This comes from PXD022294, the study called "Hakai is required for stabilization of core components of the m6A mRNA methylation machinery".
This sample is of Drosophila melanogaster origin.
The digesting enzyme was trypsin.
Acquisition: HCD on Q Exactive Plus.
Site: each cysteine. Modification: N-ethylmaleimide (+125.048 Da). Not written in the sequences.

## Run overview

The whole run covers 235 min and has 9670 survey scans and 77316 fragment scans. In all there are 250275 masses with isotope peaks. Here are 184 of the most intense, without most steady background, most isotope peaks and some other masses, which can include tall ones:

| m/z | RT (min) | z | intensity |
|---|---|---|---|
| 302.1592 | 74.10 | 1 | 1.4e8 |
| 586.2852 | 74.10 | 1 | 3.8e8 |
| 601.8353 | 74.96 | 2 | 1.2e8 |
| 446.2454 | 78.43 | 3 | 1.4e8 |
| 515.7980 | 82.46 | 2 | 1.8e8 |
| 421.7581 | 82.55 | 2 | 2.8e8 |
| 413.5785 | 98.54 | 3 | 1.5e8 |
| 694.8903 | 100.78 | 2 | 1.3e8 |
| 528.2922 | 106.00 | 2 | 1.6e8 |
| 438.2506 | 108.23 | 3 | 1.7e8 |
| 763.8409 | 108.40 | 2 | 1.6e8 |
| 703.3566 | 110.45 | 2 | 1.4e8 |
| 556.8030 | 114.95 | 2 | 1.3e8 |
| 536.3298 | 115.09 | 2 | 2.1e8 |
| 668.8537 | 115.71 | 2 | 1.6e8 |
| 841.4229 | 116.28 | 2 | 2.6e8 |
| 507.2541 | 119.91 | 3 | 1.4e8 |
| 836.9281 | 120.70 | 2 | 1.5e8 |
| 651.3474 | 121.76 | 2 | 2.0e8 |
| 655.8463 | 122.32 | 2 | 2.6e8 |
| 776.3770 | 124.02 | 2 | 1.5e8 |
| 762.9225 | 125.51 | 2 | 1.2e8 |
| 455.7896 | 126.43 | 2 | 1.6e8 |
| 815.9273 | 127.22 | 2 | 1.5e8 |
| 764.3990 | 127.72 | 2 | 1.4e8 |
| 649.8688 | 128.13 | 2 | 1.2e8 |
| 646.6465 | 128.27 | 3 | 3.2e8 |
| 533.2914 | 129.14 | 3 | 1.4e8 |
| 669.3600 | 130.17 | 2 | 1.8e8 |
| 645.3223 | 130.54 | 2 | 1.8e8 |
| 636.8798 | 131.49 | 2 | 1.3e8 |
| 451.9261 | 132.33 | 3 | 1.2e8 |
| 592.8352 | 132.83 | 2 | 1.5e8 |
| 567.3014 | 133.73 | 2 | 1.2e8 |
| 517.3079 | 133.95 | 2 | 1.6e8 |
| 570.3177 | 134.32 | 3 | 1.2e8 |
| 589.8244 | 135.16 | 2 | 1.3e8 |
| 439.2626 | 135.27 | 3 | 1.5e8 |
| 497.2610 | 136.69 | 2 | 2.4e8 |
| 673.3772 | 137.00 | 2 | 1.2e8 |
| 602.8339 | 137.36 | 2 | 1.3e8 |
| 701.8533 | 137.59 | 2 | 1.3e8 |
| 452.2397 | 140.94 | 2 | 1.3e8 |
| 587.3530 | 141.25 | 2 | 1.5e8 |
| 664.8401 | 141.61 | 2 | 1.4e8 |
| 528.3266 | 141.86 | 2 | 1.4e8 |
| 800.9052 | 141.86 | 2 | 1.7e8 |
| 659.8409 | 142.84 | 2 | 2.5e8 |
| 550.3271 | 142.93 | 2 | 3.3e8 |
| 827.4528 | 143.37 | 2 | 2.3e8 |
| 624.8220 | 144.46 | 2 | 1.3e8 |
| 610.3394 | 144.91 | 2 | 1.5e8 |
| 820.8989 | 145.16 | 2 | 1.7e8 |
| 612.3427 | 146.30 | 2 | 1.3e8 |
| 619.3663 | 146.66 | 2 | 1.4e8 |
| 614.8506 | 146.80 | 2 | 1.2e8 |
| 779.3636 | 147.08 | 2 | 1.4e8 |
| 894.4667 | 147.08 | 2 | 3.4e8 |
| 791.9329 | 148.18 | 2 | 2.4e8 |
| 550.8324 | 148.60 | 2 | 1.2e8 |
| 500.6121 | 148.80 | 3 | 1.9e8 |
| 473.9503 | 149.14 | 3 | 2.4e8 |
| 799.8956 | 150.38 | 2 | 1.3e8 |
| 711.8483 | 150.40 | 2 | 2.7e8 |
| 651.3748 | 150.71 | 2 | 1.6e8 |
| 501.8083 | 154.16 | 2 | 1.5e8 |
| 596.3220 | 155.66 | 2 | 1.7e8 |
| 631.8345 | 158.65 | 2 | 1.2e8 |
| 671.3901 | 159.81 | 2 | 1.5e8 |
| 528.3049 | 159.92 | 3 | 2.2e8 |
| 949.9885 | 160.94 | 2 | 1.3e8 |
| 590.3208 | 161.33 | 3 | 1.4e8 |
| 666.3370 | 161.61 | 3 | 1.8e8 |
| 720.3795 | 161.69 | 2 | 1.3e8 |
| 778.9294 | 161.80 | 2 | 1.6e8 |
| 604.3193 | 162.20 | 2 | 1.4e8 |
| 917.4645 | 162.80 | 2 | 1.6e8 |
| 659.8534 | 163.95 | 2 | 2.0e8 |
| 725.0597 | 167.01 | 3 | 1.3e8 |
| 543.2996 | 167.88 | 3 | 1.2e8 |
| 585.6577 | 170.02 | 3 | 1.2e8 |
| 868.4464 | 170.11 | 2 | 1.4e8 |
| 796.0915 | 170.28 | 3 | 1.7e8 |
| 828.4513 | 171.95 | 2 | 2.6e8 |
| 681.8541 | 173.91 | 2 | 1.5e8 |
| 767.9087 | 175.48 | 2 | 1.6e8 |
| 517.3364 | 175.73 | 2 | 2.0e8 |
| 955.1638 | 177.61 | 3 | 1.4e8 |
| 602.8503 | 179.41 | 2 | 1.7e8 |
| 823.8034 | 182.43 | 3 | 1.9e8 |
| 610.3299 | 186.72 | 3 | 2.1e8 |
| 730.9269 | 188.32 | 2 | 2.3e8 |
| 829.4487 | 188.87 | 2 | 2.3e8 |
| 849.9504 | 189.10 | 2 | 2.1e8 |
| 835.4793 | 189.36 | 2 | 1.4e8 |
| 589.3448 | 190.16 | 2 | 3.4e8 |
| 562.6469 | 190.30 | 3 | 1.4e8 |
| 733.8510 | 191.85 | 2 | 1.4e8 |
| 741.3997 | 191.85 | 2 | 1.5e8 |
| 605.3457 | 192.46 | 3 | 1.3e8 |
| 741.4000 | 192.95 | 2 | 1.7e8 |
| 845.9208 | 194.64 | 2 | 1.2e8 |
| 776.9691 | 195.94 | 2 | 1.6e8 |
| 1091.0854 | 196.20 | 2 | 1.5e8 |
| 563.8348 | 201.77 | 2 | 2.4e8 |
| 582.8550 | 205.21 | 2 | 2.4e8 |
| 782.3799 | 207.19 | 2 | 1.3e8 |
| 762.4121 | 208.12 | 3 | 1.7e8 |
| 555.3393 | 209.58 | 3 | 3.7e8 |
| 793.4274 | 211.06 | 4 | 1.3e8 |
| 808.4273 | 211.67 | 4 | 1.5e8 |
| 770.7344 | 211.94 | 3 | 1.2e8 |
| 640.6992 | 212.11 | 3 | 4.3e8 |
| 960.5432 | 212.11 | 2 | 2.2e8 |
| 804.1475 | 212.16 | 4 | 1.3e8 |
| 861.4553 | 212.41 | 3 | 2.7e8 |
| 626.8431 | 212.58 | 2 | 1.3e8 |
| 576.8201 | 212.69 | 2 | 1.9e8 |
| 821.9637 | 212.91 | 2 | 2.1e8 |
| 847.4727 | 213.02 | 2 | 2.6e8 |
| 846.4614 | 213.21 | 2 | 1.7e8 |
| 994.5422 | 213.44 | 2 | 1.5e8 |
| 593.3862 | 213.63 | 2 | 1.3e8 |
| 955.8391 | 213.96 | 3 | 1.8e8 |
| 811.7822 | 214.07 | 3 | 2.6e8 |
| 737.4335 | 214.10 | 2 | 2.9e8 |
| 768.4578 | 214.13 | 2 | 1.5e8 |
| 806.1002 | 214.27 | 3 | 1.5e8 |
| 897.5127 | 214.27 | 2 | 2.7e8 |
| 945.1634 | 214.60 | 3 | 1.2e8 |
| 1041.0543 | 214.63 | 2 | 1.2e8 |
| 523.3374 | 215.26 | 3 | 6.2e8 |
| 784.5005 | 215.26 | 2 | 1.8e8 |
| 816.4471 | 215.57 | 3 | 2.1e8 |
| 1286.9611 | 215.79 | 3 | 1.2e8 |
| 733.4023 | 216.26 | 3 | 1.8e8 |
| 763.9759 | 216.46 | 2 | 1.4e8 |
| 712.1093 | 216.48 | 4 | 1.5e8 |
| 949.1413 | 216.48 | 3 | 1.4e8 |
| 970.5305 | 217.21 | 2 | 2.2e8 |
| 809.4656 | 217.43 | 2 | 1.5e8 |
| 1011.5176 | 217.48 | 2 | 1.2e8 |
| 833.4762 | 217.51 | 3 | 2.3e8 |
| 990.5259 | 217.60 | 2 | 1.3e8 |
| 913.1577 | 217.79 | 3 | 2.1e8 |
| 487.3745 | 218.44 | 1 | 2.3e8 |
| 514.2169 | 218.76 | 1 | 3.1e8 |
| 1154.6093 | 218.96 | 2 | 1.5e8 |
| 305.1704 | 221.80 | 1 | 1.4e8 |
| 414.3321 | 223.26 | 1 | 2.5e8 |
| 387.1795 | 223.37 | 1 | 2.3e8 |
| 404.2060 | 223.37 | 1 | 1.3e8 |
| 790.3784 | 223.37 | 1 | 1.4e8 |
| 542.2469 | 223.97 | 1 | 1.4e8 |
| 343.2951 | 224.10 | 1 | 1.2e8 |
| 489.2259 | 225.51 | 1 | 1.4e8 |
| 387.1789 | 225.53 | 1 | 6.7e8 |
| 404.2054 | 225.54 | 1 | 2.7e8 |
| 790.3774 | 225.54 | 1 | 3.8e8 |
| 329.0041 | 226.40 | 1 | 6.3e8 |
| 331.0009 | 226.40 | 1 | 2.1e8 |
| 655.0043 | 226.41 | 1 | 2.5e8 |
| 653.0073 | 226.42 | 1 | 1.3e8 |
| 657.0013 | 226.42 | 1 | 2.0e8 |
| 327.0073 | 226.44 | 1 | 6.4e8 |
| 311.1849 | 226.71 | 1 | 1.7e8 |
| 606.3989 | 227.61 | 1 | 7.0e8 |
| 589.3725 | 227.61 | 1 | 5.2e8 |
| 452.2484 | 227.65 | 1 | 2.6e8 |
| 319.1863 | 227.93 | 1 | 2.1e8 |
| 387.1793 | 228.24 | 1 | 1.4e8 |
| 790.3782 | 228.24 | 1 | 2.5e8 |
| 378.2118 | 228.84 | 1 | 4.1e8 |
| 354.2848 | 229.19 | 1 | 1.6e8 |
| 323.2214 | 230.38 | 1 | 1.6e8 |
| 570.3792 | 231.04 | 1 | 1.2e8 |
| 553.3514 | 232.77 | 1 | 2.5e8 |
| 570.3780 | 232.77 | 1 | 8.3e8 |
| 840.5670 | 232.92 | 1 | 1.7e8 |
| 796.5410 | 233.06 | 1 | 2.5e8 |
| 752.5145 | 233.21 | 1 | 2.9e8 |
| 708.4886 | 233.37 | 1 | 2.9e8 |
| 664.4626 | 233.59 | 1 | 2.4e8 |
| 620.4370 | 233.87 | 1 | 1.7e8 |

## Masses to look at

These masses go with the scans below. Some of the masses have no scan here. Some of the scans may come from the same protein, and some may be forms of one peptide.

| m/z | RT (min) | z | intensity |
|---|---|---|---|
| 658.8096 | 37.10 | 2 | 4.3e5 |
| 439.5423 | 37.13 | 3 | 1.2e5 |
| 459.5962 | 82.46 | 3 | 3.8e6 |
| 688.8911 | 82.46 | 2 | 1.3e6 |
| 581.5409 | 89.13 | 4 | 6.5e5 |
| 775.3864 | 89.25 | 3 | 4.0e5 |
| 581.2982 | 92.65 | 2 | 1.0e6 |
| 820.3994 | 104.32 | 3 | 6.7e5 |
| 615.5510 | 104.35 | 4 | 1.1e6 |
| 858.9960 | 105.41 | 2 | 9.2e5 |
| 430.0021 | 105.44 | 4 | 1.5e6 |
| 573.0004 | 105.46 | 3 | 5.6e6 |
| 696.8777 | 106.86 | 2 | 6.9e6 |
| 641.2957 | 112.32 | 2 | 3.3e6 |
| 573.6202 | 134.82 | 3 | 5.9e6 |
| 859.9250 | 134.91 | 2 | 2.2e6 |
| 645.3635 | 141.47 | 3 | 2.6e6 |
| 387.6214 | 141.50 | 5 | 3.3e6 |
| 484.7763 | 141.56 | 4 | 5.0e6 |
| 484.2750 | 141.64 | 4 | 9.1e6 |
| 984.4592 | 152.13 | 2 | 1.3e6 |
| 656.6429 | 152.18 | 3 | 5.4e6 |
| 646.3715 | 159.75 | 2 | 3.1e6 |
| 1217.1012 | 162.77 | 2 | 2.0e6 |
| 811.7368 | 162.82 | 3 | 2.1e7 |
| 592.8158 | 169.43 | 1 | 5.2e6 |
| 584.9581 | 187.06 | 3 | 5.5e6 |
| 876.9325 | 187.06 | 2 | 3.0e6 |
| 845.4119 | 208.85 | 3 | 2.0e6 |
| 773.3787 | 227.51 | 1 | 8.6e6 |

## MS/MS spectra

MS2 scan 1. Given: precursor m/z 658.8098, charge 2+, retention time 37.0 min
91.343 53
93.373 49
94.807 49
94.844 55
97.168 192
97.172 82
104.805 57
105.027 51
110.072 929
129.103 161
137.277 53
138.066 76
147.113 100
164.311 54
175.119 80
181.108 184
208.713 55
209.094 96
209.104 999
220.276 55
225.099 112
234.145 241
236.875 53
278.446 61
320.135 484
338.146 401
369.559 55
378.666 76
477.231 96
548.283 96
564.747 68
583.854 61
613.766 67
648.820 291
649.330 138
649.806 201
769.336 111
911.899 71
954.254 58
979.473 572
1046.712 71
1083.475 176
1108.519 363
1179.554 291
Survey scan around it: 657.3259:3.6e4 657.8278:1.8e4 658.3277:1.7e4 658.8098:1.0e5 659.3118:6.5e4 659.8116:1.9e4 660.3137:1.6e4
Interpreted peaks: y1 at 147.113; y2 at 234.145; y4 at 477.231; y6 at 769.336; y8 at 979.473; y9 at 1108.519; y10 at 1179.554; b2 at 209.104; b3 at 338.146; b5 at 548.283; b9 at 1083.475; y1-18 at 129.103; b3-18 at 320.135; a2 at 181.108; precursor-18^2 at 649.806; imm. H at 110.072
Putative IDs:
#1 HAEPIYENESK: 0.99
From: Rabconnectin-3B, isoform A (Rbcn-3B, Q9W543)

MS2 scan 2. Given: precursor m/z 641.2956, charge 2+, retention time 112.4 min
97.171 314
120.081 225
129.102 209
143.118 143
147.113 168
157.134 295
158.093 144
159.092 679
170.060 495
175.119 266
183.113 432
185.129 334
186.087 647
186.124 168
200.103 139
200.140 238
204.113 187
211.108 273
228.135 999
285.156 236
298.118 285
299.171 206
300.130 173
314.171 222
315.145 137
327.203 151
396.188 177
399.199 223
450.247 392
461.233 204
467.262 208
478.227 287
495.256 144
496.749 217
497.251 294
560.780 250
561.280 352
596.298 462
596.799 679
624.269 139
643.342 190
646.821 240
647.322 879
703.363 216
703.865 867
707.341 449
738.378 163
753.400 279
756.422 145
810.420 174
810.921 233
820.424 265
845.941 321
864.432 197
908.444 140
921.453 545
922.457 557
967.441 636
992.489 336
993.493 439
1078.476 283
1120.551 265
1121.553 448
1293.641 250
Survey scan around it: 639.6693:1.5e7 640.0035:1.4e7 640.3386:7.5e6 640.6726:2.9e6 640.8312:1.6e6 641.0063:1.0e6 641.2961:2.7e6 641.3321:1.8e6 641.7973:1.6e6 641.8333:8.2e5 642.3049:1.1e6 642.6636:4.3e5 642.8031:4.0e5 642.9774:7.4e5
Interpreted peaks: y1 at 175.119; y4 at 478.227; y6 at 738.378; y9 at 967.441; b2 at 315.145; y1-17 at 158.093; y10-17 at 1078.476; b2-17 at 298.118; imm. F at 120.081; imm. W at 159.092
Putative IDs:
#1 WQGGDFITSDR: 0.90
From: Rabconnectin-3B, isoform A (Rbcn-3B, Q9W543)

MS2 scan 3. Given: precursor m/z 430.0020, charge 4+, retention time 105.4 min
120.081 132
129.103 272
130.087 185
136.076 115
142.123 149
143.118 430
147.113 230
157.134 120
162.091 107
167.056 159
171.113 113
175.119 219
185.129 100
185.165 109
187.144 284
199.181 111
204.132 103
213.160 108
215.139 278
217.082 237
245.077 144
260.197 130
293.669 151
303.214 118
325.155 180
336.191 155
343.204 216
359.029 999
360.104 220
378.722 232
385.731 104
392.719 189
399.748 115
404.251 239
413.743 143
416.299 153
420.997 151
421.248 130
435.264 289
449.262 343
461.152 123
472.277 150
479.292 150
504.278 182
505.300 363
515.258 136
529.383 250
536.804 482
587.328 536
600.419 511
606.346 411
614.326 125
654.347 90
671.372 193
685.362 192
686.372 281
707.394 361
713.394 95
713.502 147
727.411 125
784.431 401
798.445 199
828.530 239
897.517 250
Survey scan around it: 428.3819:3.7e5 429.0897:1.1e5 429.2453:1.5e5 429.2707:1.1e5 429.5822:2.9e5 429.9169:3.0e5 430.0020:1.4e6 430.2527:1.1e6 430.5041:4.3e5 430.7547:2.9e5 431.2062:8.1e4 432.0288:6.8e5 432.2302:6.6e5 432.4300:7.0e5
Interpreted peaks: y1 at 147.113; y4 at 404.251; y5 at 505.300; y6 at 606.346; y7 at 707.394; b4 at 515.258; b5 at 614.326; b6 at 713.394; b7^2 at 413.743; b8 at 897.517; b8^2 at 449.262; y1-18 at 129.103; y1-17 at 130.087; b14-18^2 at 727.411
Putative IDs:
#1 RKDDVVLAITTTGTVK: 0.99
From: Rabconnectin-3B, isoform A (Rbcn-3B, Q9W543)
Another precursor seems to contribute: LTDEDIALIKR/3 at m/z 429.58, with y1 at 175.119; b2 at 215.139; y2 at 303.214; y3 at 416.299; y4 at 529.383; y5 at 600.419; y6 at 713.502; y7 at 828.530

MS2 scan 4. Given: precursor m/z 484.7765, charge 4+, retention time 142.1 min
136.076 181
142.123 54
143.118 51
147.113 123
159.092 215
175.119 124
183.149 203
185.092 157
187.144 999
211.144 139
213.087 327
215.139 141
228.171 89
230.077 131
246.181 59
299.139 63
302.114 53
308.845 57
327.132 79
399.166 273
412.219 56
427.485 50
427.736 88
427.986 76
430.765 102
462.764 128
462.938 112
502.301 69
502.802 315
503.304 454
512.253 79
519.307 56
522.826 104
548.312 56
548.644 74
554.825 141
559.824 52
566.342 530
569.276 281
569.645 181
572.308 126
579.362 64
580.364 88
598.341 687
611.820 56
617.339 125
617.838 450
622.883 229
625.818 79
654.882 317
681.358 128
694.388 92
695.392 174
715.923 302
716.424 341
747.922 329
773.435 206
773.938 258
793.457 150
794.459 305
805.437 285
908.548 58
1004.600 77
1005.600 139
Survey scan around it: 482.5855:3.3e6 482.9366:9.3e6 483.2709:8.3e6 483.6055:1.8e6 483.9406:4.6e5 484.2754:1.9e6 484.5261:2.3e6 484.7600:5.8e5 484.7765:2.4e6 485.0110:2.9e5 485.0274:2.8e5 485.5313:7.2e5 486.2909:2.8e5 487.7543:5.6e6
Interpreted peaks: y1 at 175.119; y7^2 at 462.764; y7^3 at 308.845; y8^2 at 519.307; y9^2 at 554.825; y10^2 at 598.341; y11^2 at 654.882; y12^2 at 747.922; y13^2 at 805.437; y14^3 at 569.645; y14^4 at 427.485; b2 at 228.171; y7-64^2 at 430.765; y9-64^2 at 522.826; y10-64^2 at 566.342; y11-64^2 at 622.883; y12-64^2 at 715.923; y13-64^2 at 773.435; b2-17 at 211.144; internal PDW at 399.166; internal PDWI at 512.253; imm. W at 159.092; y14^4 M+1 at 427.736; y14^4 M+2 at 427.986; y12-64^2 M+1 at 716.424; y13-64^2 M+1 at 773.938
Putative IDs:
#1 VKPDWISAIHVLRPM(+15.99)R with an M+2 precursor: 0.95
From: Rabconnectin-3B, isoform A (Rbcn-3B, Q9W543)

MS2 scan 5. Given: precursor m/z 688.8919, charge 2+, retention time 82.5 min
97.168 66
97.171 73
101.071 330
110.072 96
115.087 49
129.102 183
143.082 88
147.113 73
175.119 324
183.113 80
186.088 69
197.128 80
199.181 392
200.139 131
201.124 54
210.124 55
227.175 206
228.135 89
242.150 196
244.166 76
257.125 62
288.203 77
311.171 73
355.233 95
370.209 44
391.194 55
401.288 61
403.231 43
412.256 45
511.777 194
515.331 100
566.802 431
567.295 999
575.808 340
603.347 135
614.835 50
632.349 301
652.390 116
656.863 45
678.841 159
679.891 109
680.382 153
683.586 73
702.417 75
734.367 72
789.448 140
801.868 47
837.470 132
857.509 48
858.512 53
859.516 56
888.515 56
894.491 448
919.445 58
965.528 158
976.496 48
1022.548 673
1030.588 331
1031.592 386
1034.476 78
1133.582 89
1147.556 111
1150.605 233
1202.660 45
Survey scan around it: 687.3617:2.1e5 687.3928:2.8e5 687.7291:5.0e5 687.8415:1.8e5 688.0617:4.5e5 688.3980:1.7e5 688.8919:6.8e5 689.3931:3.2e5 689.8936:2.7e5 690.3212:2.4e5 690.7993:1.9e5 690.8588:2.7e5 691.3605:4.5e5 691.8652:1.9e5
Interpreted peaks: y1 at 175.119; y2 at 288.203; y3 at 401.288; y4 at 515.331; y5 at 652.390; y7 at 837.470; y8 at 894.491; y9 at 965.528; y10 at 1022.548; y10^2 at 511.777; y11 at 1150.605; y11^2 at 575.808; y12^2 at 632.349; b2 at 227.175; b3 at 355.233; b4 at 412.256; b10 at 976.496; b12 at 1202.660; y11-17 at 1133.582; y11-17^2 at 567.295; a2 at 199.181; precursor-18^2 at 679.891; precursor-17^2 at 680.382; internal QG at 186.088; internal NL-28 at 200.139; internal NL at 228.135; internal LQ at 242.150; internal QGA at 257.125; internal LQGA at 370.209; imm. Q at 101.071; imm. H at 110.072
Putative IDs:
#1 LLQGAGGQHNLLR: 0.99
From: Rabconnectin-3B, isoform A (Rbcn-3B, Q9W543)

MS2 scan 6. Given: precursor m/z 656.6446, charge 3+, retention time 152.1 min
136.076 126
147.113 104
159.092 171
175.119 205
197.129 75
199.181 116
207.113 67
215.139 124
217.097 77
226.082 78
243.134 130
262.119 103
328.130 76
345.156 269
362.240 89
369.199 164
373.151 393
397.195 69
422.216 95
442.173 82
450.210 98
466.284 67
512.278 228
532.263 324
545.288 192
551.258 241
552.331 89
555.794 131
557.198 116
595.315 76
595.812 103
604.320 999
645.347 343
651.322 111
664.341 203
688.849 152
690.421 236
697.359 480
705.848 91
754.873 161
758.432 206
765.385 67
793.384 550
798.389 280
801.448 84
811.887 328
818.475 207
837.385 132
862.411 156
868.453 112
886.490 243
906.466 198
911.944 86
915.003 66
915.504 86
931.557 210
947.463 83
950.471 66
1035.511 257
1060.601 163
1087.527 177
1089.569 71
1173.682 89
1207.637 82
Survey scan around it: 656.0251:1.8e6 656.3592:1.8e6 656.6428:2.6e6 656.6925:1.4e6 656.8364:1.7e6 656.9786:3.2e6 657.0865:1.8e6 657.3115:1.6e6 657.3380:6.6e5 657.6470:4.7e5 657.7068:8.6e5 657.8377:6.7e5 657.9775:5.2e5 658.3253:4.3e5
Interpreted peaks: y1 at 175.119; y3 at 369.199; y4 at 532.263; y5 at 645.347; y6 at 758.432; y7 at 886.490; y8^2 at 512.278; y9^2 at 555.794; y10 at 1207.637; y10^2 at 604.320; y11^2 at 697.359; y12^2 at 754.873; y13^2 at 798.389; b2 at 226.082; b3 at 373.151; y10-18^2 at 595.315; y10-17^2 at 595.812; y11-17^2 at 688.849; b4-18 at 442.173; b5-18 at 557.198; a3 at 345.156; internal NF at 262.119; internal PSHQ at 450.210; imm. Y at 136.076; imm. W at 159.092
Putative IDs:
#1 (-17.03)-QNFSDWPSHQILYGHR: 0.99
From: Rabconnectin-3B, isoform A (Rbcn-3B, Q9W543)
Another precursor seems to contribute: HGVQELEIELQSQLSKK/3 at m/z 656.03, with y1 at 147.113; y3 at 362.240; b4 at 422.216; b5 at 551.258; b6 at 664.341; b7 at 793.384; y7 at 818.475; b8 at 906.466; y8 at 931.557; b9 at 1035.511; y9 at 1060.601; y10 at 1173.682

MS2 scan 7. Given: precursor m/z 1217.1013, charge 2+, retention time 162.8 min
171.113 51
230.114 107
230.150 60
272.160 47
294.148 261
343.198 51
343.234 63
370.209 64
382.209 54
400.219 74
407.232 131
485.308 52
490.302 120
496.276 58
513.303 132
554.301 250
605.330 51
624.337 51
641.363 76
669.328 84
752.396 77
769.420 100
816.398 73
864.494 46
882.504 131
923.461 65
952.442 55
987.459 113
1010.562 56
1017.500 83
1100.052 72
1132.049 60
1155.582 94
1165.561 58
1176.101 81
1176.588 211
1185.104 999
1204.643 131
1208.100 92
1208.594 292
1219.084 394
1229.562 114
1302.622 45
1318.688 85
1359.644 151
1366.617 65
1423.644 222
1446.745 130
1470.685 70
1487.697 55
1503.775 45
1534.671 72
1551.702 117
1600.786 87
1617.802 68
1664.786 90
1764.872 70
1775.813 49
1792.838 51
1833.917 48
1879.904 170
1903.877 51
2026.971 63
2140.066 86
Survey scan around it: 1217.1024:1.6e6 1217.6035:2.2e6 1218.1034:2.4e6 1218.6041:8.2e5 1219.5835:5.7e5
Interpreted peaks: y2 at 294.148; y3 at 407.232; y4 at 554.301; y5 at 669.328; y6 at 816.398; y8 at 987.459; y10 at 1229.562; y11 at 1366.617; y12 at 1423.644; y13 at 1551.702; y14 at 1664.786; y15 at 1792.838; y17^2 at 1017.500; y19^2 at 1132.049; b2 at 171.113; b3 at 272.160; b4 at 400.219; b5 at 513.303; b6 at 641.363; b7 at 769.420; b8 at 882.504; b9 at 1010.562; b11 at 1204.643; b12 at 1318.688; b13 at 1446.745; b14 at 1503.775; b15 at 1617.802; b16 at 1764.872; b17 at 1879.904; b18 at 2026.971; b19 at 2140.066; y2-64 at 230.150; y3-64 at 343.234; y4-64 at 490.302; y5-64 at 605.330; y6-64 at 752.396; y8-64 at 923.461; y10-64 at 1165.561; y11-64 at 1302.622; y12-64 at 1359.644; y13-64 at 1487.697; y13-17 at 1534.671; y15-17 at 1775.813; y16-17 at 1903.877; y16-17^2 at 952.442; y19-64^2 at 1100.052; b4-18 at 382.209; b5-17 at 496.276; b6-17 at 624.337; b8-18 at 864.494; b15-17 at 1600.786; a5 at 485.308; precursor-64^2 at 1185.104; precursor-18^2 at 1208.100; precursor-17^2 at 1208.594; internal TQ at 230.114; internal ITQ at 343.198; internal QLQ at 370.209
Putative IDs:
#1 GITQLQQLQGHNQGNFDFLM(+15.99)K: 0.99
From: Rabconnectin-3B, isoform A (Rbcn-3B, Q9W543)

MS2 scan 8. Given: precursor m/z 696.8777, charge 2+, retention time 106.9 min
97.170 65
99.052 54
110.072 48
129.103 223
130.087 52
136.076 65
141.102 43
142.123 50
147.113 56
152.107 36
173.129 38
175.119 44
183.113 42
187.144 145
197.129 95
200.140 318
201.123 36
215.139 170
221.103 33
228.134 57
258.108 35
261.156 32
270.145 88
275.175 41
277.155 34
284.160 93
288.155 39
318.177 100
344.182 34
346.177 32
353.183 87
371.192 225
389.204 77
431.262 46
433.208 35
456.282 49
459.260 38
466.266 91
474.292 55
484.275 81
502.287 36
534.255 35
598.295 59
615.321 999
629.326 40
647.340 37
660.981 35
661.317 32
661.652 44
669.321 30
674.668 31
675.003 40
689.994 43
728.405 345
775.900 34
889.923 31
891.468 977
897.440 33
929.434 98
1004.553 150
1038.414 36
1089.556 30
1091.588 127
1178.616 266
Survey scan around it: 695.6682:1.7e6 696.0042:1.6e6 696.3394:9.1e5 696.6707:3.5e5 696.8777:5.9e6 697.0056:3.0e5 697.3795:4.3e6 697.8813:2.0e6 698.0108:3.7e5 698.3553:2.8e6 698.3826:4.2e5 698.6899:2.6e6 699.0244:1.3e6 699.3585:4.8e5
Interpreted peaks: y1 at 175.119; y5 at 615.321; y6 at 728.405; y7 at 891.468; y8 at 1004.553; y9 at 1091.588; y10 at 1178.616; b2 at 215.139; b4 at 389.204; b5 at 502.287; y5-17 at 598.295; b2-18 at 197.129; b3-18 at 284.160; b4-18 at 371.192; b5-18 at 484.275; b6-18 at 647.340; a2 at 187.144; a5 at 474.292; internal SI-28 at 173.129; internal SI-18 at 183.113; internal SI at 201.123; internal SSI-18 at 270.145; internal IY at 277.155; internal SSI at 288.155; imm. Y at 136.076
Putative IDs:
#1 LTSSIYLPQQSR: 0.99
From: Rabconnectin-3B, isoform A (Rbcn-3B, Q9W543)

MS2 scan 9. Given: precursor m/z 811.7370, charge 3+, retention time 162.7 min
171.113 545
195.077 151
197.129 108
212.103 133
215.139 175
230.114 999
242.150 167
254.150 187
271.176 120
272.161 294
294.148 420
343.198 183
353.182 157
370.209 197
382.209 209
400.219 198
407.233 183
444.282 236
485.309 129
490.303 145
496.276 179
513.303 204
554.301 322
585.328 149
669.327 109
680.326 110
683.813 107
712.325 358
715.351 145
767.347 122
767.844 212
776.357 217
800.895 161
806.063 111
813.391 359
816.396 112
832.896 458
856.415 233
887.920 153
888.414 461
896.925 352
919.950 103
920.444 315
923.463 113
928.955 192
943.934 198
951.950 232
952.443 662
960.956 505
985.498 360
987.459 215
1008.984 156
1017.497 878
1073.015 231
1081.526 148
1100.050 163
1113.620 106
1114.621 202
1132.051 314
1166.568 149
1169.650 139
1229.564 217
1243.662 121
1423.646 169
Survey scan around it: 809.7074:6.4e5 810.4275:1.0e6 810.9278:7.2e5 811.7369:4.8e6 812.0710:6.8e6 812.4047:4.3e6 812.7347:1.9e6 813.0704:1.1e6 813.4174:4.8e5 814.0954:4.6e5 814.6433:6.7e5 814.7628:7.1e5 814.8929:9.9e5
The same neutral mass as scan 7, at another charge and at about the same time. Shared peaks include scan 7's y4, y5, y6, y8, y10, y12, y17^2 and y19^2.
Interpreted peaks: y2 at 294.148; y3 at 407.233; y4 at 554.301; y5 at 669.327; y6 at 816.396; y8 at 987.459; y10 at 1229.564; y11^2 at 683.813; y12 at 1423.646; y12^2 at 712.325; y13^2 at 776.357; y14^2 at 832.896; y15^2 at 896.925; y16^2 at 960.956; y17^2 at 1017.497; y18^2 at 1081.526; y19^2 at 1132.051; b2 at 171.113; b3 at 272.161; b4 at 400.219; b5 at 513.303; y4-64 at 490.303; y8-64 at 923.463; y12-64^2 at 680.326; y13-18^2 at 767.347; y13-17^2 at 767.844; y15-18^2 at 887.920; y15-17^2 at 888.414; y16-64^2 at 928.955; y16-18^2 at 951.950; y16-17^2 at 952.443; y17-64^2 at 985.498; y17-17^2 at 1008.984; y18-17^2 at 1073.015; y19-64^2 at 1100.050; b3-18 at 254.150; b4-18 at 382.209; b5-17 at 496.276; b15-17^2 at 800.895; a5 at 485.309; precursor-17^3 at 806.063; internal IT-18 at 197.129; internal TQ-18 at 212.103; internal IT at 215.139; internal TQ at 230.114; internal QL at 242.150; internal ITQ at 343.198; internal QLQ at 370.209
Putative IDs:
#1 GITQLQQLQGHNQGNFDFLM(+15.99)K: 0.99
From: Rabconnectin-3B, isoform A (Rbcn-3B, Q9W543)

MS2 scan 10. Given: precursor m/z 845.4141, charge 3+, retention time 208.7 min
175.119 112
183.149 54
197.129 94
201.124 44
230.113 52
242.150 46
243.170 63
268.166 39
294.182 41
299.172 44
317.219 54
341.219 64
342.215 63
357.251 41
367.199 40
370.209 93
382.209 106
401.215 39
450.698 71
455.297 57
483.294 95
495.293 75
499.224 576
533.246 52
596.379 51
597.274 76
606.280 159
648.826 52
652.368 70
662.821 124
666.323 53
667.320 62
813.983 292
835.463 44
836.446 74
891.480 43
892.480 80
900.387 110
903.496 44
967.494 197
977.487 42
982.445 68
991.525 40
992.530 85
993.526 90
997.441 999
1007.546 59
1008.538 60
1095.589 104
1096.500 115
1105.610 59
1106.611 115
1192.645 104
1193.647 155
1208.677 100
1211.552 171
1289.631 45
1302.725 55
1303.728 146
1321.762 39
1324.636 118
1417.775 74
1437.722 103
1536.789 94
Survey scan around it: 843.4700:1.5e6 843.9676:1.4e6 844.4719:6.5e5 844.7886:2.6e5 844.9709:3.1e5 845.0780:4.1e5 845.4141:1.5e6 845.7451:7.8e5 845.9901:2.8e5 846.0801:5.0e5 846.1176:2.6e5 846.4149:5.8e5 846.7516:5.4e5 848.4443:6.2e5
Interpreted peaks: y1 at 175.119; y7 at 900.387; y7^2 at 450.698; y8 at 997.441; y8^2 at 499.224; y9 at 1096.500; b8 at 982.445; b10 at 1211.552; b10^2 at 606.280; b11 at 1324.636; b11^2 at 662.821; b12 at 1437.722; b13 at 1536.789; b9-18^2 at 533.246; b10-18^2 at 597.274; internal VP at 197.129; internal TQ at 230.113; internal QL at 242.150; internal VPP at 294.182
Putative IDs:
#1 FCVHAGEITQLLVPPESCSPR with an M+1 precursor: 0.90
From: Rabconnectin-3B, isoform A (Rbcn-3B, Q9W543)

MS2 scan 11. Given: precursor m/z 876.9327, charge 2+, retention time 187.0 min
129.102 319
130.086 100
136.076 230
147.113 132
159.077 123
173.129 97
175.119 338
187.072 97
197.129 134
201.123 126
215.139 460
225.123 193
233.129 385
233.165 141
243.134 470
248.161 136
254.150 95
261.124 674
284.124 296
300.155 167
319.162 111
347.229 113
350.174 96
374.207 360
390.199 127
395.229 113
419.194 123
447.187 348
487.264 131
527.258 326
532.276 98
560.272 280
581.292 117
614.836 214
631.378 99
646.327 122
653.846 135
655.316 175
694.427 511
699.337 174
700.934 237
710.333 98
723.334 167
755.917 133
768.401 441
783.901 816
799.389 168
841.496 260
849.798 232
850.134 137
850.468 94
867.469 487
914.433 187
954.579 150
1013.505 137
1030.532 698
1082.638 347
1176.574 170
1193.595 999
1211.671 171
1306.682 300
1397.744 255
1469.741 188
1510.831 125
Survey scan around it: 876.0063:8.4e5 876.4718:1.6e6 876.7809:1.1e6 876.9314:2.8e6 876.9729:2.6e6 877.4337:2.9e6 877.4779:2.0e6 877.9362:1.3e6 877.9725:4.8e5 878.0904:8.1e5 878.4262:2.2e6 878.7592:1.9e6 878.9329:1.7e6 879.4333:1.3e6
Interpreted peaks: y1 at 147.113; y3 at 319.162; y4 at 390.199; y5 at 527.258; y6 at 655.316; y7 at 768.401; y8 at 867.469; y9 at 1030.532; y10 at 1193.595; y11 at 1306.682; y11^2 at 653.846; y12 at 1469.741; y13^2 at 783.901; b2 at 187.072; b3 at 284.124; b4 at 447.187; b5 at 560.272; b6 at 723.334; y1-18 at 129.102; y1-17 at 130.086; y9-17 at 1013.505; y10-17 at 1176.574; a2 at 159.077; a4 at 419.194; a5 at 532.276; internal PY-28 at 233.129; internal PY at 261.124; internal PYL at 374.207; imm. Y at 136.076
Putative IDs:
#1 DAPYLYYVLQHAGDK: 0.99
From: Rabconnectin-3B, isoform A (Rbcn-3B, Q9W543)

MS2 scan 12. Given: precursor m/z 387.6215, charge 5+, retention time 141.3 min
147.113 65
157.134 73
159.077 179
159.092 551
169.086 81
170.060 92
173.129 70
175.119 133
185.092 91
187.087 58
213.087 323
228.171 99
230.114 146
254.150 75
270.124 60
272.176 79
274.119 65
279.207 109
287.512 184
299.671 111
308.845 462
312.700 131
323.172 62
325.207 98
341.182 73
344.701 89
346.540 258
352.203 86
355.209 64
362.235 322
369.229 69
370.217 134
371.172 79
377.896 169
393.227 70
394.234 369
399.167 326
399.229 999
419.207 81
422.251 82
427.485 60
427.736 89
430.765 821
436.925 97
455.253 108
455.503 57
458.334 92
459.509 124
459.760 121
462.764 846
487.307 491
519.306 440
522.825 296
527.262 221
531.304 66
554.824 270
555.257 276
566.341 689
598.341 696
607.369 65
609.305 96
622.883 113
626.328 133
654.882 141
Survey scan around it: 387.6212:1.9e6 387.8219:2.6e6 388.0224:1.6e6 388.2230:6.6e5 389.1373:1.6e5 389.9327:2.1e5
Interpreted peaks: y1 at 175.119; y3 at 419.207; y5^2 at 344.701; y6^2 at 394.234; y7^2 at 462.764; y7^3 at 308.845; y8^2 at 519.306; y8^3 at 346.540; y9^2 at 554.824; y10^2 at 598.341; y10^3 at 399.229; y11^2 at 654.882; y11^3 at 436.925; b2 at 228.171; b5 at 626.328; y3-64 at 355.209; y5-64^2 at 312.700; y6-64^2 at 362.235; y7-64^2 at 430.765; y8-64^2 at 487.307; y9-64^2 at 522.825; y10-64^2 at 566.341; y11-64^2 at 622.883; b5-17 at 609.305; internal SA at 159.077; internal PD-28 at 185.092; internal PD at 213.087; internal KPD at 341.182; internal PDW at 399.167; internal KPDW at 527.262; imm. W at 159.092
Putative IDs:
#1 VKPDWISAIHVLRPM(+15.99)R: 0.99
From: Rabconnectin-3B, isoform A (Rbcn-3B, Q9W543)

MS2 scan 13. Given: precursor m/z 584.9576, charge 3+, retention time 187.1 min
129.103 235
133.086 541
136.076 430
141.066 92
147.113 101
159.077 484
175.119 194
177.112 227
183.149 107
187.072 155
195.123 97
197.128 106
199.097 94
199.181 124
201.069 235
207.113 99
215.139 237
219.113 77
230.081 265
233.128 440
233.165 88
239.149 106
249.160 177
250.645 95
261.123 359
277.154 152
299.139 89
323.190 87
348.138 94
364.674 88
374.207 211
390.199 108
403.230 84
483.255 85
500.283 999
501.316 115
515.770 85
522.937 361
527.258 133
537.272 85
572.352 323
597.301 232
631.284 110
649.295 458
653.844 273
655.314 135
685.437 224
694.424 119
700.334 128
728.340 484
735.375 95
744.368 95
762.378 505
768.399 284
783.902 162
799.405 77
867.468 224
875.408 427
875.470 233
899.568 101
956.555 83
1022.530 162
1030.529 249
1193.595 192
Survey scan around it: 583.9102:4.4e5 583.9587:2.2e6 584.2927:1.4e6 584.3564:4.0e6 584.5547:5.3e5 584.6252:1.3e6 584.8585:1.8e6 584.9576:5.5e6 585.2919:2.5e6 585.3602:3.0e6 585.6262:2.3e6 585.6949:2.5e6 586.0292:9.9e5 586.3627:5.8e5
The same neutral mass as scan 11, at another charge and at about the same time. Shared peaks include that scan's y5, y6, y7, y8, y9, y10, y11^2 and y13^2.
Interpreted peaks: y1 at 147.113; y4 at 390.199; y5 at 527.258; y6 at 655.314; y7 at 768.399; y8 at 867.468; y9 at 1030.529; y9^2 at 515.770; y10 at 1193.595; y10^2 at 597.301; y11^2 at 653.844; y12^2 at 735.375; y13^2 at 783.902; y13^3 at 522.937; b2 at 187.072; y1-18 at 129.103; a2 at 159.077; internal PYL at 374.207; internal PYLY at 537.272; internal PYLYY at 700.334; internal PYLYYV at 799.405; imm. Y at 136.076
Putative IDs:
#1 DAPYLYYVLQHAGDK: 0.99
From: Rabconnectin-3B, isoform A (Rbcn-3B, Q9W543)

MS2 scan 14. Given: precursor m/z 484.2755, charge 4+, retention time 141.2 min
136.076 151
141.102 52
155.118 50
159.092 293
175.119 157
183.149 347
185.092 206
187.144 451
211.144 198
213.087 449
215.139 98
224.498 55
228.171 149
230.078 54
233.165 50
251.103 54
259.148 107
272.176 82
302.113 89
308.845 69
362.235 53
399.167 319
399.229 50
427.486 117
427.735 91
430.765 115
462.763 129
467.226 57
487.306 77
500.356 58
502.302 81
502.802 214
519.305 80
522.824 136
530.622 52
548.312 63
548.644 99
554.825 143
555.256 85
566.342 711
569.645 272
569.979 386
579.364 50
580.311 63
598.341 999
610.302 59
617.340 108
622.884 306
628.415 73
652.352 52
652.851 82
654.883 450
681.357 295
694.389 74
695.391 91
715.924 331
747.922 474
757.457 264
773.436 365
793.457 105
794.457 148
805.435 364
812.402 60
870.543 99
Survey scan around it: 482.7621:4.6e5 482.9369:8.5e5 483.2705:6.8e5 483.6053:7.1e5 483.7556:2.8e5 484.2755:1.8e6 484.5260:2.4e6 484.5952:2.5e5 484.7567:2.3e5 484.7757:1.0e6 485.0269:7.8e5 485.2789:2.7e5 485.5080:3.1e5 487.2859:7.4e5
Same neutral mass as scan 12, in a different charge state and at about the same time. The peaks in common include that scan's y1, y7^2, y7^3, y8^2, y9^2, y10^2, y10^3 and y11^2.
Interpreted peaks: y1 at 175.119; y7^2 at 462.763; y7^3 at 308.845; y8^2 at 519.305; y9^2 at 554.825; y10^2 at 598.341; y10^3 at 399.229; y11^2 at 654.883; y12^2 at 747.922; y13^2 at 805.435; y14^3 at 569.645; y14^4 at 427.486; b2 at 228.171; y7-64^2 at 430.765; y8-64^2 at 487.306; y9-64^2 at 522.824; y10-64^2 at 566.342; y11-64^2 at 622.884; y12-64^2 at 715.924; y13-64^2 at 773.436; b2-17 at 211.144; internal PDW at 399.167; imm. W at 159.092; y14^4 M+1 at 427.735; y14^3 M+1 at 569.979
Putative IDs:
#1 VKPDWISAIHVLRPM(+15.99)R: 0.99
From: Rabconnectin-3B, isoform A (Rbcn-3B, Q9W543)

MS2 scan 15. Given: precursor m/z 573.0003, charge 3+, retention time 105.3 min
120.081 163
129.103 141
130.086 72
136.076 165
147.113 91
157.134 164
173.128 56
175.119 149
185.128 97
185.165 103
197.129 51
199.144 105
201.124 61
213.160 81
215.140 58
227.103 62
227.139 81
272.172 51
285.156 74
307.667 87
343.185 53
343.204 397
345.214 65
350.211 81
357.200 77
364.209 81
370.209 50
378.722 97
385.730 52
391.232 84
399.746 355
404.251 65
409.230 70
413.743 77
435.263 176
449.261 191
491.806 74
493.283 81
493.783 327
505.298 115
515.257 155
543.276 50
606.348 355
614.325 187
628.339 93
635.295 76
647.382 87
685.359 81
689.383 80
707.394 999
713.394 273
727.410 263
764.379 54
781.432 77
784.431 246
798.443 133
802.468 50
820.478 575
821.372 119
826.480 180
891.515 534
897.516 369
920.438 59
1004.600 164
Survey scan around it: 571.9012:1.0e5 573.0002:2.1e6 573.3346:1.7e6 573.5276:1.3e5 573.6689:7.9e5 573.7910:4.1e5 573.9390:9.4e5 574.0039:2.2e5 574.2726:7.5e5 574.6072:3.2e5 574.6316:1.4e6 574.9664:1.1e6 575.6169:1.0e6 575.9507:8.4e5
The same neutral mass as scan 3, at another charge and at about the same time. The peaks in common include that scan's b7^2, b8, b8^2, y1, y4, y5, y6 and y7.
Interpreted peaks: y1 at 147.113; y4 at 404.251; y5 at 505.298; y6 at 606.348; y7 at 707.394; y8 at 820.478; y9 at 891.515; y10 at 1004.600; b4 at 515.257; b5 at 614.325; b5^2 at 307.667; b6 at 713.394; b6^2 at 357.200; b7 at 826.480; b7^2 at 413.743; b8 at 897.516; b8^2 at 449.261; y1-18 at 129.103; y1-17 at 130.086; y7-18 at 689.383; y8-18 at 802.468; b14-18^2 at 727.410; internal LA-28 at 157.134; internal TV-28 at 173.128; internal LA at 185.128; internal VL-28 at 185.165; internal IT-18 at 197.129; internal VV at 199.144; internal TV at 201.124; internal VL at 213.160; internal IT at 215.140
Putative IDs:
#1 RKDDVVLAITTTGTVK: 0.99
From: Rabconnectin-3B, isoform A (Rbcn-3B, Q9W543)

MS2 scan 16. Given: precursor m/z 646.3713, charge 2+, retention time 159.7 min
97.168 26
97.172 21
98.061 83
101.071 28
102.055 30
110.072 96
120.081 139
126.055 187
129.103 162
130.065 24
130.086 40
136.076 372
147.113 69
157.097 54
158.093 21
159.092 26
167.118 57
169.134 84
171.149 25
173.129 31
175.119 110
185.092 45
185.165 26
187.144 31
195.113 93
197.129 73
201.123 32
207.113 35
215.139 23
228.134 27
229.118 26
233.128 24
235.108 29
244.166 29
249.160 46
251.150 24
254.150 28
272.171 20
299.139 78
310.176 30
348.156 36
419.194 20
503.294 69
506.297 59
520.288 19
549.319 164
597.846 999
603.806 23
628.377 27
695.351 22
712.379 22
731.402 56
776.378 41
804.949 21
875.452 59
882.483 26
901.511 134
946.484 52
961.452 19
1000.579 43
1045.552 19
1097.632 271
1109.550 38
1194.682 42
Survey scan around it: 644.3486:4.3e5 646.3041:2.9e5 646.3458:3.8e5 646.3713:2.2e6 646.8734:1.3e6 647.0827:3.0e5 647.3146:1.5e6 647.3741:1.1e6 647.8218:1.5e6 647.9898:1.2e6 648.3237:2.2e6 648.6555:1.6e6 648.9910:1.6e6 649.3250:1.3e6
Interpreted peaks: y1 at 175.119; y4 at 503.294; y6 at 731.402; y8 at 901.511; y9 at 1000.579; y10 at 1097.632; y10^2 at 549.319; y11 at 1194.682; y11^2 at 597.846; b2 at 195.113; y1-17 at 158.093; a2 at 167.118; internal VG-28 at 129.103; internal VG at 157.097; internal PV-28 at 169.134; internal LS-28 at 173.129; internal PV at 197.129; internal LS at 201.123; internal LD at 229.118; internal PVG at 254.150; imm. Q at 101.071
Putative IDs:
#1 PPPVGILDQLSR: 0.99
From: Rabconnectin-3B, isoform A (Rbcn-3B, Q9W543)

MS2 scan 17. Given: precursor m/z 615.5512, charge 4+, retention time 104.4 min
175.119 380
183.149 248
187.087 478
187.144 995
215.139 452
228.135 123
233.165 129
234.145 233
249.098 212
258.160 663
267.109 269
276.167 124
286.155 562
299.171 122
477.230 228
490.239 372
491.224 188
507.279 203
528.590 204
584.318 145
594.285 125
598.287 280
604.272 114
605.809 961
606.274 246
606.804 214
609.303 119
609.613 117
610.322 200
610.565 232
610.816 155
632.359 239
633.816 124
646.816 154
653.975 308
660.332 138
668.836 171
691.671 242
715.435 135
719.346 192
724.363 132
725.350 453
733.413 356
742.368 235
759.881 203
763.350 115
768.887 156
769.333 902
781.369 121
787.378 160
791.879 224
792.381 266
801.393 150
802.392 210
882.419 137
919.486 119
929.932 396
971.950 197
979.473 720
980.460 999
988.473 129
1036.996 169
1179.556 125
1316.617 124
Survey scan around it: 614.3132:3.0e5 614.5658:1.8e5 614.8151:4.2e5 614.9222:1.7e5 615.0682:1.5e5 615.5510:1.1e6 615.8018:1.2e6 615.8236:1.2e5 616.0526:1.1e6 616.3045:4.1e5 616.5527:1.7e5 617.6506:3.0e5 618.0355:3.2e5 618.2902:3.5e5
Against scan 1, the neutral mass is about 1142.57 Da heavier. Recurring here: scan 1's y2, y4, y6, y8 and y10.
Interpreted peaks: y2 at 234.145; y4 at 477.230; y5 at 606.274; y6 at 769.333; y7 at 882.419; y8 at 979.473; y8^2 at 490.239; y10 at 1179.556; y11 at 1316.617; y16^2 at 929.932; y17^2 at 980.460; y17^3 at 653.975; y18^2 at 1036.996; y18^3 at 691.671; y19^3 at 725.350; y20^3 at 787.378; b2 at 286.155; y17-17^2 at 971.950; a2 at 258.160; internal TL-28 at 187.144; internal TL at 215.139
Putative IDs:
#1 VWTLTGNENKHAEPIYENESK: 0.99
From: Rabconnectin-3B, isoform A (Rbcn-3B, Q9W543)

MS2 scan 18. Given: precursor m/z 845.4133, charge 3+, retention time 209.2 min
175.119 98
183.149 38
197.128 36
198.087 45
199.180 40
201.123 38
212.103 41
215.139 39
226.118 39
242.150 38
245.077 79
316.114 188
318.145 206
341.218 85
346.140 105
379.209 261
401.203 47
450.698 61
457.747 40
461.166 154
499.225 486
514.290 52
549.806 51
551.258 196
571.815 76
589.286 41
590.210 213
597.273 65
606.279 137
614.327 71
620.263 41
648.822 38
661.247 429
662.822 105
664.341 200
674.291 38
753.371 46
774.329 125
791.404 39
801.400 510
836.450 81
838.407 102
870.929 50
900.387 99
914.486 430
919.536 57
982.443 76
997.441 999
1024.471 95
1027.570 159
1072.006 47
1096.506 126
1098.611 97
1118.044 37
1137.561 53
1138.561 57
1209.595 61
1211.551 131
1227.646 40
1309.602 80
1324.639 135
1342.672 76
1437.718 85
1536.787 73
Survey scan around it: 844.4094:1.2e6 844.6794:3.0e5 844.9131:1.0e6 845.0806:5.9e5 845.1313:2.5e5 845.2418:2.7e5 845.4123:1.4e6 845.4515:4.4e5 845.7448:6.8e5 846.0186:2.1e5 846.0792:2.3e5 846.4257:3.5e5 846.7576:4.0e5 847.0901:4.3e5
Interpreted peaks: y1 at 175.119; y5 at 674.291; y7 at 900.387; y7^2 at 450.698; y8 at 997.441; y8^2 at 499.225; y9 at 1096.506; y10 at 1209.595; b8 at 982.443; b10 at 1211.551; b10^2 at 606.279; b11 at 1324.639; b11^2 at 662.822; b12 at 1437.718; b13 at 1536.787; b10-18^2 at 597.273; internal GEIT at 401.203
Putative IDs:
#1 FCVHAGEITQLLVPPESCSPR with an M+1 precursor: 0.90
From: Rabconnectin-3B, isoform A (Rbcn-3B, Q9W543)

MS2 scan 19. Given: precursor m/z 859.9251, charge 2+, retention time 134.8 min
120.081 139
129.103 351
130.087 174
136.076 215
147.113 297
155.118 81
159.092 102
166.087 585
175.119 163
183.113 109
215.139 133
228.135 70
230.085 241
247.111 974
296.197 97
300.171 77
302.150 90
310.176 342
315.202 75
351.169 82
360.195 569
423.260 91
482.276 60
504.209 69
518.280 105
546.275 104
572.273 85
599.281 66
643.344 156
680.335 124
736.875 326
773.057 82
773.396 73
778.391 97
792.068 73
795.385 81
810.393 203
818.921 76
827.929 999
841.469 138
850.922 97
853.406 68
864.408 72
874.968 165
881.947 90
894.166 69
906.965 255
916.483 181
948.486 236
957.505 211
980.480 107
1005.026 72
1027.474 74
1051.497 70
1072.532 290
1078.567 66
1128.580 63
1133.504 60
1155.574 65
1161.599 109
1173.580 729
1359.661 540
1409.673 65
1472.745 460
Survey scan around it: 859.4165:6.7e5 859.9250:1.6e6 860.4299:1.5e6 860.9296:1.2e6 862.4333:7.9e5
Interpreted peaks: y1 at 147.113; y2 at 310.176; y3 at 423.260; y5 at 643.344; y8 at 957.505; y9 at 1072.532; y10 at 1173.580; y11 at 1359.661; y11^2 at 680.335; y12 at 1472.745; y12^2 at 736.875; y13^2 at 810.393; b2 at 247.111; b3 at 360.195; b4 at 546.275; b12 at 1409.673; y1-18 at 129.103; y1-17 at 130.087; y10-18 at 1155.574; y13-64^2 at 778.391; b2-64 at 183.113; b3-64 at 296.197; b4-64 at 482.276; a4 at 518.280; precursor-64^2 at 827.929; precursor-18^2 at 850.922; internal LW at 300.171; imm. Y at 136.076; imm. W at 159.092
Putative IDs:
#1 VM(+15.99)LWTDEGKGYLYK: 0.99
From: Rabconnectin-3B, isoform A (Rbcn-3B, Q9W543)

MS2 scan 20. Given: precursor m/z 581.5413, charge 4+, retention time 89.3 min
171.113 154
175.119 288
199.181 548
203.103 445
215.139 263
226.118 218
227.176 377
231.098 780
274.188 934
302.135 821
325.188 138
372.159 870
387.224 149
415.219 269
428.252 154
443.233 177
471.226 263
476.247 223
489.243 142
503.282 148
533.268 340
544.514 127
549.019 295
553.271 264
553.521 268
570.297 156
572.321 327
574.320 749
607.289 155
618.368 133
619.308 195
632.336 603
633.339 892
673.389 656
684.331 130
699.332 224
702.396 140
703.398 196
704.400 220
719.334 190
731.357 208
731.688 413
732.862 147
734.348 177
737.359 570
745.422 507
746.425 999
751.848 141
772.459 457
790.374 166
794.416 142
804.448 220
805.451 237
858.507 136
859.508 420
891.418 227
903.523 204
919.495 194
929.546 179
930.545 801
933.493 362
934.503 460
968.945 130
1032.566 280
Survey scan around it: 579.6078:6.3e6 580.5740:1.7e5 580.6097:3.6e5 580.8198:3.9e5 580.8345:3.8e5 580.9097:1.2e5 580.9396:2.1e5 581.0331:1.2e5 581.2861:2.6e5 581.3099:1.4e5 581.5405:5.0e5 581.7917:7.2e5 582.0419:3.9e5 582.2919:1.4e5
Interpreted peaks: y1 at 175.119; y2 at 274.188; y6 at 719.334; y7 at 790.374; y8 at 891.418; y19^3 at 737.359; y19^4 at 553.271; y13-17^2 at 751.848; y19^4 M+1 at 553.521
Putative IDs:
#1 LPQVHTQIQSYHTANSEDVR: 0.90
From: Rabconnectin-3B, isoform A (Rbcn-3B, Q9W543)

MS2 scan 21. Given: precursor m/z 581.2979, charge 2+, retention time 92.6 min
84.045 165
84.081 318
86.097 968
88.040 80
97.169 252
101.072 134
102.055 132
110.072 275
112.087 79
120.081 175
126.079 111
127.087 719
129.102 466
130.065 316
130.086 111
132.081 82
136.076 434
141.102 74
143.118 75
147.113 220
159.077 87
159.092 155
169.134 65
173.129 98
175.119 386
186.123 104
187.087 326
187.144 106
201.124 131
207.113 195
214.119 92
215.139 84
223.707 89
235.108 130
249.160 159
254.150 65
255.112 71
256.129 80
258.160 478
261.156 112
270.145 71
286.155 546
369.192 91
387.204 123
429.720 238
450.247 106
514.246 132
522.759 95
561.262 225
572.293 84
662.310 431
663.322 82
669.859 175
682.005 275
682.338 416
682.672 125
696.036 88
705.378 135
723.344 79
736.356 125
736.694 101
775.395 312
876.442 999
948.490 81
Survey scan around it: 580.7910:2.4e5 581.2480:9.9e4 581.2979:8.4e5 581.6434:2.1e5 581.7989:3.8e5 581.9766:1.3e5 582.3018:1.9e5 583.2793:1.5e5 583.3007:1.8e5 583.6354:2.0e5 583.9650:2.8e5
Interpreted peaks: y1 at 147.113; y2 at 261.156; y5 at 561.262; y6 at 662.310; y7 at 775.395; y8 at 876.442; b2 at 286.155; b3 at 387.204; y1-18 at 129.102; y1-17 at 130.086; y8-18^2 at 429.720; y9-18^2 at 522.759; b3-18 at 369.192; a2 at 258.160; precursor-18^2 at 572.293; imm. E-18 at 84.045; imm. K-17 at 84.081; imm. L/I at 86.097; imm. E at 102.055; imm. W at 159.092
Putative IDs:
#1 VWTLTGNENK: 0.99
From: Rabconnectin-3B, isoform A (Rbcn-3B, Q9W543)

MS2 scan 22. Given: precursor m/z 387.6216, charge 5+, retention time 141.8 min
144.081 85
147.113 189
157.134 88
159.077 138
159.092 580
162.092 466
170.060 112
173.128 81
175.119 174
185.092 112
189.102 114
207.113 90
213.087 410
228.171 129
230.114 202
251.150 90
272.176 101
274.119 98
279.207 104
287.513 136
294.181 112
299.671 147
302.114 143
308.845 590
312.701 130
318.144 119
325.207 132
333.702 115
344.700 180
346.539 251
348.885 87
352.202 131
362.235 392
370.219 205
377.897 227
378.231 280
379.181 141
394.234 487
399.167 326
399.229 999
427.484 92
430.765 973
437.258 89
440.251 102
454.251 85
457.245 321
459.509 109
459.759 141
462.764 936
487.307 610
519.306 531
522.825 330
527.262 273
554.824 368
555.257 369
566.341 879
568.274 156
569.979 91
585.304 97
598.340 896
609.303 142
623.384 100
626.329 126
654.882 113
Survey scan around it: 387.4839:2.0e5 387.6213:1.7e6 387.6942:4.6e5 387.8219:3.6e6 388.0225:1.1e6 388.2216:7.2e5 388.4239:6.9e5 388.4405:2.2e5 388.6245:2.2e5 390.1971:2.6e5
The same precursor as scan 12 and at about the same time. Shared peaks include that scan's y7^2, y7^3, y8^2, y8^3, y9^2, y10^2, y10^3 and y11^2.
Interpreted peaks: y1 at 175.119; y5^2 at 344.700; y6^2 at 394.234; y7^2 at 462.764; y7^3 at 308.845; y8^2 at 519.306; y8^3 at 346.539; y9^2 at 554.824; y9^3 at 370.219; y10^2 at 598.340; y10^3 at 399.229; y11^2 at 654.882; b2 at 228.171; b4 at 440.251; b5 at 626.329; y5-64^2 at 312.701; y6-64^2 at 362.235; y7-64^2 at 430.765; y7-17^2 at 454.251; y8-64^2 at 487.307; y9-64^2 at 522.825; y10-64^2 at 566.341; b5-17 at 609.303; internal SA at 159.077; internal PD-28 at 185.092; internal PD at 213.087; internal IH at 251.150; internal DW-28 at 274.119; internal DW at 302.114; internal PDW at 399.167; internal KPDW at 527.262; imm. W at 159.092
Putative IDs:
#1 VKPDWISAIHVLRPM(+15.99)R: 0.99
From: Rabconnectin-3B, isoform A (Rbcn-3B, Q9W543)

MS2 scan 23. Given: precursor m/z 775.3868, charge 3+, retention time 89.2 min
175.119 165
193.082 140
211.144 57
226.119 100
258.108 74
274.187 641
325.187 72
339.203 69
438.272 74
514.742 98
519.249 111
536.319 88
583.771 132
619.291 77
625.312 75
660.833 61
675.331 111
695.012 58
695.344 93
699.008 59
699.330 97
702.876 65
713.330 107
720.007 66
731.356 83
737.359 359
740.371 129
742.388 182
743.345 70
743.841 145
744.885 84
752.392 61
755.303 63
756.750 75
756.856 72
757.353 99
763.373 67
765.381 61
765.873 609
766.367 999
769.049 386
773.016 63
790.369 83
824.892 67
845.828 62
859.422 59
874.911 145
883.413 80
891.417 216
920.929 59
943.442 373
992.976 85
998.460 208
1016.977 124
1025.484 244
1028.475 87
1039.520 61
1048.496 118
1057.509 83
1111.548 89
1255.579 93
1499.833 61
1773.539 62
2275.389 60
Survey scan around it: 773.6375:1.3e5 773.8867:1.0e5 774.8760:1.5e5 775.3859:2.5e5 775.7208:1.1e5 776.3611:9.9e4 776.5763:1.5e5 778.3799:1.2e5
Interpreted peaks: y1 at 175.119; y2 at 274.187; y7 at 790.369; y8 at 891.417; y9 at 1028.475; y9^2 at 514.742; y15^2 at 874.911; y16^2 at 943.442; y17^2 at 992.976; y19^3 at 737.359; b2 at 211.144; b3 at 339.203; b4 at 438.272; b18^2 at 1025.484; y18-17^2 at 1048.496; b18-17^2 at 1016.977; precursor-18^3 at 769.049; internal PQV at 325.187
Putative IDs:
#1 LPQVHTQIQSYHTANSEDVR with an M+1 precursor: 0.90
From: Rabconnectin-3B, isoform A (Rbcn-3B, Q9W543)

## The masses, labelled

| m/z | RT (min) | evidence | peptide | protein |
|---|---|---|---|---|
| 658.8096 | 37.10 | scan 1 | HAEPIYENESK | Rbcn-3B |
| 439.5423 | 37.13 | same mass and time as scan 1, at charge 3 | HAEPIYENESK | Rbcn-3B |
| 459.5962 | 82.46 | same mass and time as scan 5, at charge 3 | LLQGAGGQHNLLR | Rbcn-3B |
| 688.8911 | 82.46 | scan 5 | LLQGAGGQHNLLR | Rbcn-3B |
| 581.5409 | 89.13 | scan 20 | LPQVHTQIQSYHTANSEDVR | Rbcn-3B |
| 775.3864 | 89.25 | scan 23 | LPQVHTQIQSYHTANSEDVR with an M+1 precursor | Rbcn-3B |
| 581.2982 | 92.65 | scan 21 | VWTLTGNENK | Rbcn-3B |
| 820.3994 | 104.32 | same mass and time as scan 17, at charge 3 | VWTLTGNENKHAEPIYENESK | Rbcn-3B |
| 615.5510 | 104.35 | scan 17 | VWTLTGNENKHAEPIYENESK | Rbcn-3B |
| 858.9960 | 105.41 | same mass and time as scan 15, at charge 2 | RKDDVVLAITTTGTVK | Rbcn-3B |
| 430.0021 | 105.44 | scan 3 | RKDDVVLAITTTGTVK | Rbcn-3B |
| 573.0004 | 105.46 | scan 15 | RKDDVVLAITTTGTVK | Rbcn-3B |
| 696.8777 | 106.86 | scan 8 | LTSSIYLPQQSR | Rbcn-3B |
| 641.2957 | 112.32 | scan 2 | WQGGDFITSDR | Rbcn-3B |
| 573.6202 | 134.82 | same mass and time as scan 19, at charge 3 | VM(+15.99)LWTDEGKGYLYK | Rbcn-3B |
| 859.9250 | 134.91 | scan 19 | VM(+15.99)LWTDEGKGYLYK | Rbcn-3B |
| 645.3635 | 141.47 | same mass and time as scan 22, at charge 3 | VKPDWISAIHVLRPM(+15.99)R | Rbcn-3B |
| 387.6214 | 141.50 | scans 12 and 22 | VKPDWISAIHVLRPM(+15.99)R | Rbcn-3B |
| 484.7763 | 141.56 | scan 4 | VKPDWISAIHVLRPM(+15.99)R with an M+2 precursor | Rbcn-3B |
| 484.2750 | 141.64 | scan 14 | VKPDWISAIHVLRPM(+15.99)R | Rbcn-3B |
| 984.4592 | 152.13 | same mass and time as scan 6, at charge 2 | (-17.03)-QNFSDWPSHQILYGHR | Rbcn-3B |
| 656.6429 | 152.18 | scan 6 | (-17.03)-QNFSDWPSHQILYGHR | Rbcn-3B |
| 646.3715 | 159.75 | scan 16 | PPPVGILDQLSR | Rbcn-3B |
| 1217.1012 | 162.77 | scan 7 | GITQLQQLQGHNQGNFDFLM(+15.99)K | Rbcn-3B |
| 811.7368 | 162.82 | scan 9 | GITQLQQLQGHNQGNFDFLM(+15.99)K | Rbcn-3B |
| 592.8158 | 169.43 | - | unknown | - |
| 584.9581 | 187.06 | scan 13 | DAPYLYYVLQHAGDK | Rbcn-3B |
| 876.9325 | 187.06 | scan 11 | DAPYLYYVLQHAGDK | Rbcn-3B |
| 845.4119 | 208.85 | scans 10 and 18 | FCVHAGEITQLLVPPESCSPR with an M+1 precursor | Rbcn-3B |
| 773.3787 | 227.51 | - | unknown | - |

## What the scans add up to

- Scans 1, 2, 3, 4, 5, 6, 7, 8, 9, 10, 11, 12, 13, 14, 15, 16, 17, 18, 19, 20, 21, 22 and 23: 15 peptides of Rabconnectin-3B, isoform A (Rbcn-3B, Q9W543). These scans cover residues 108-127, 155-207, 257-281, 301-315, 325-337, 387-398, 406-417, 446-461, 505-525 and 658-678 of its 1525 residues.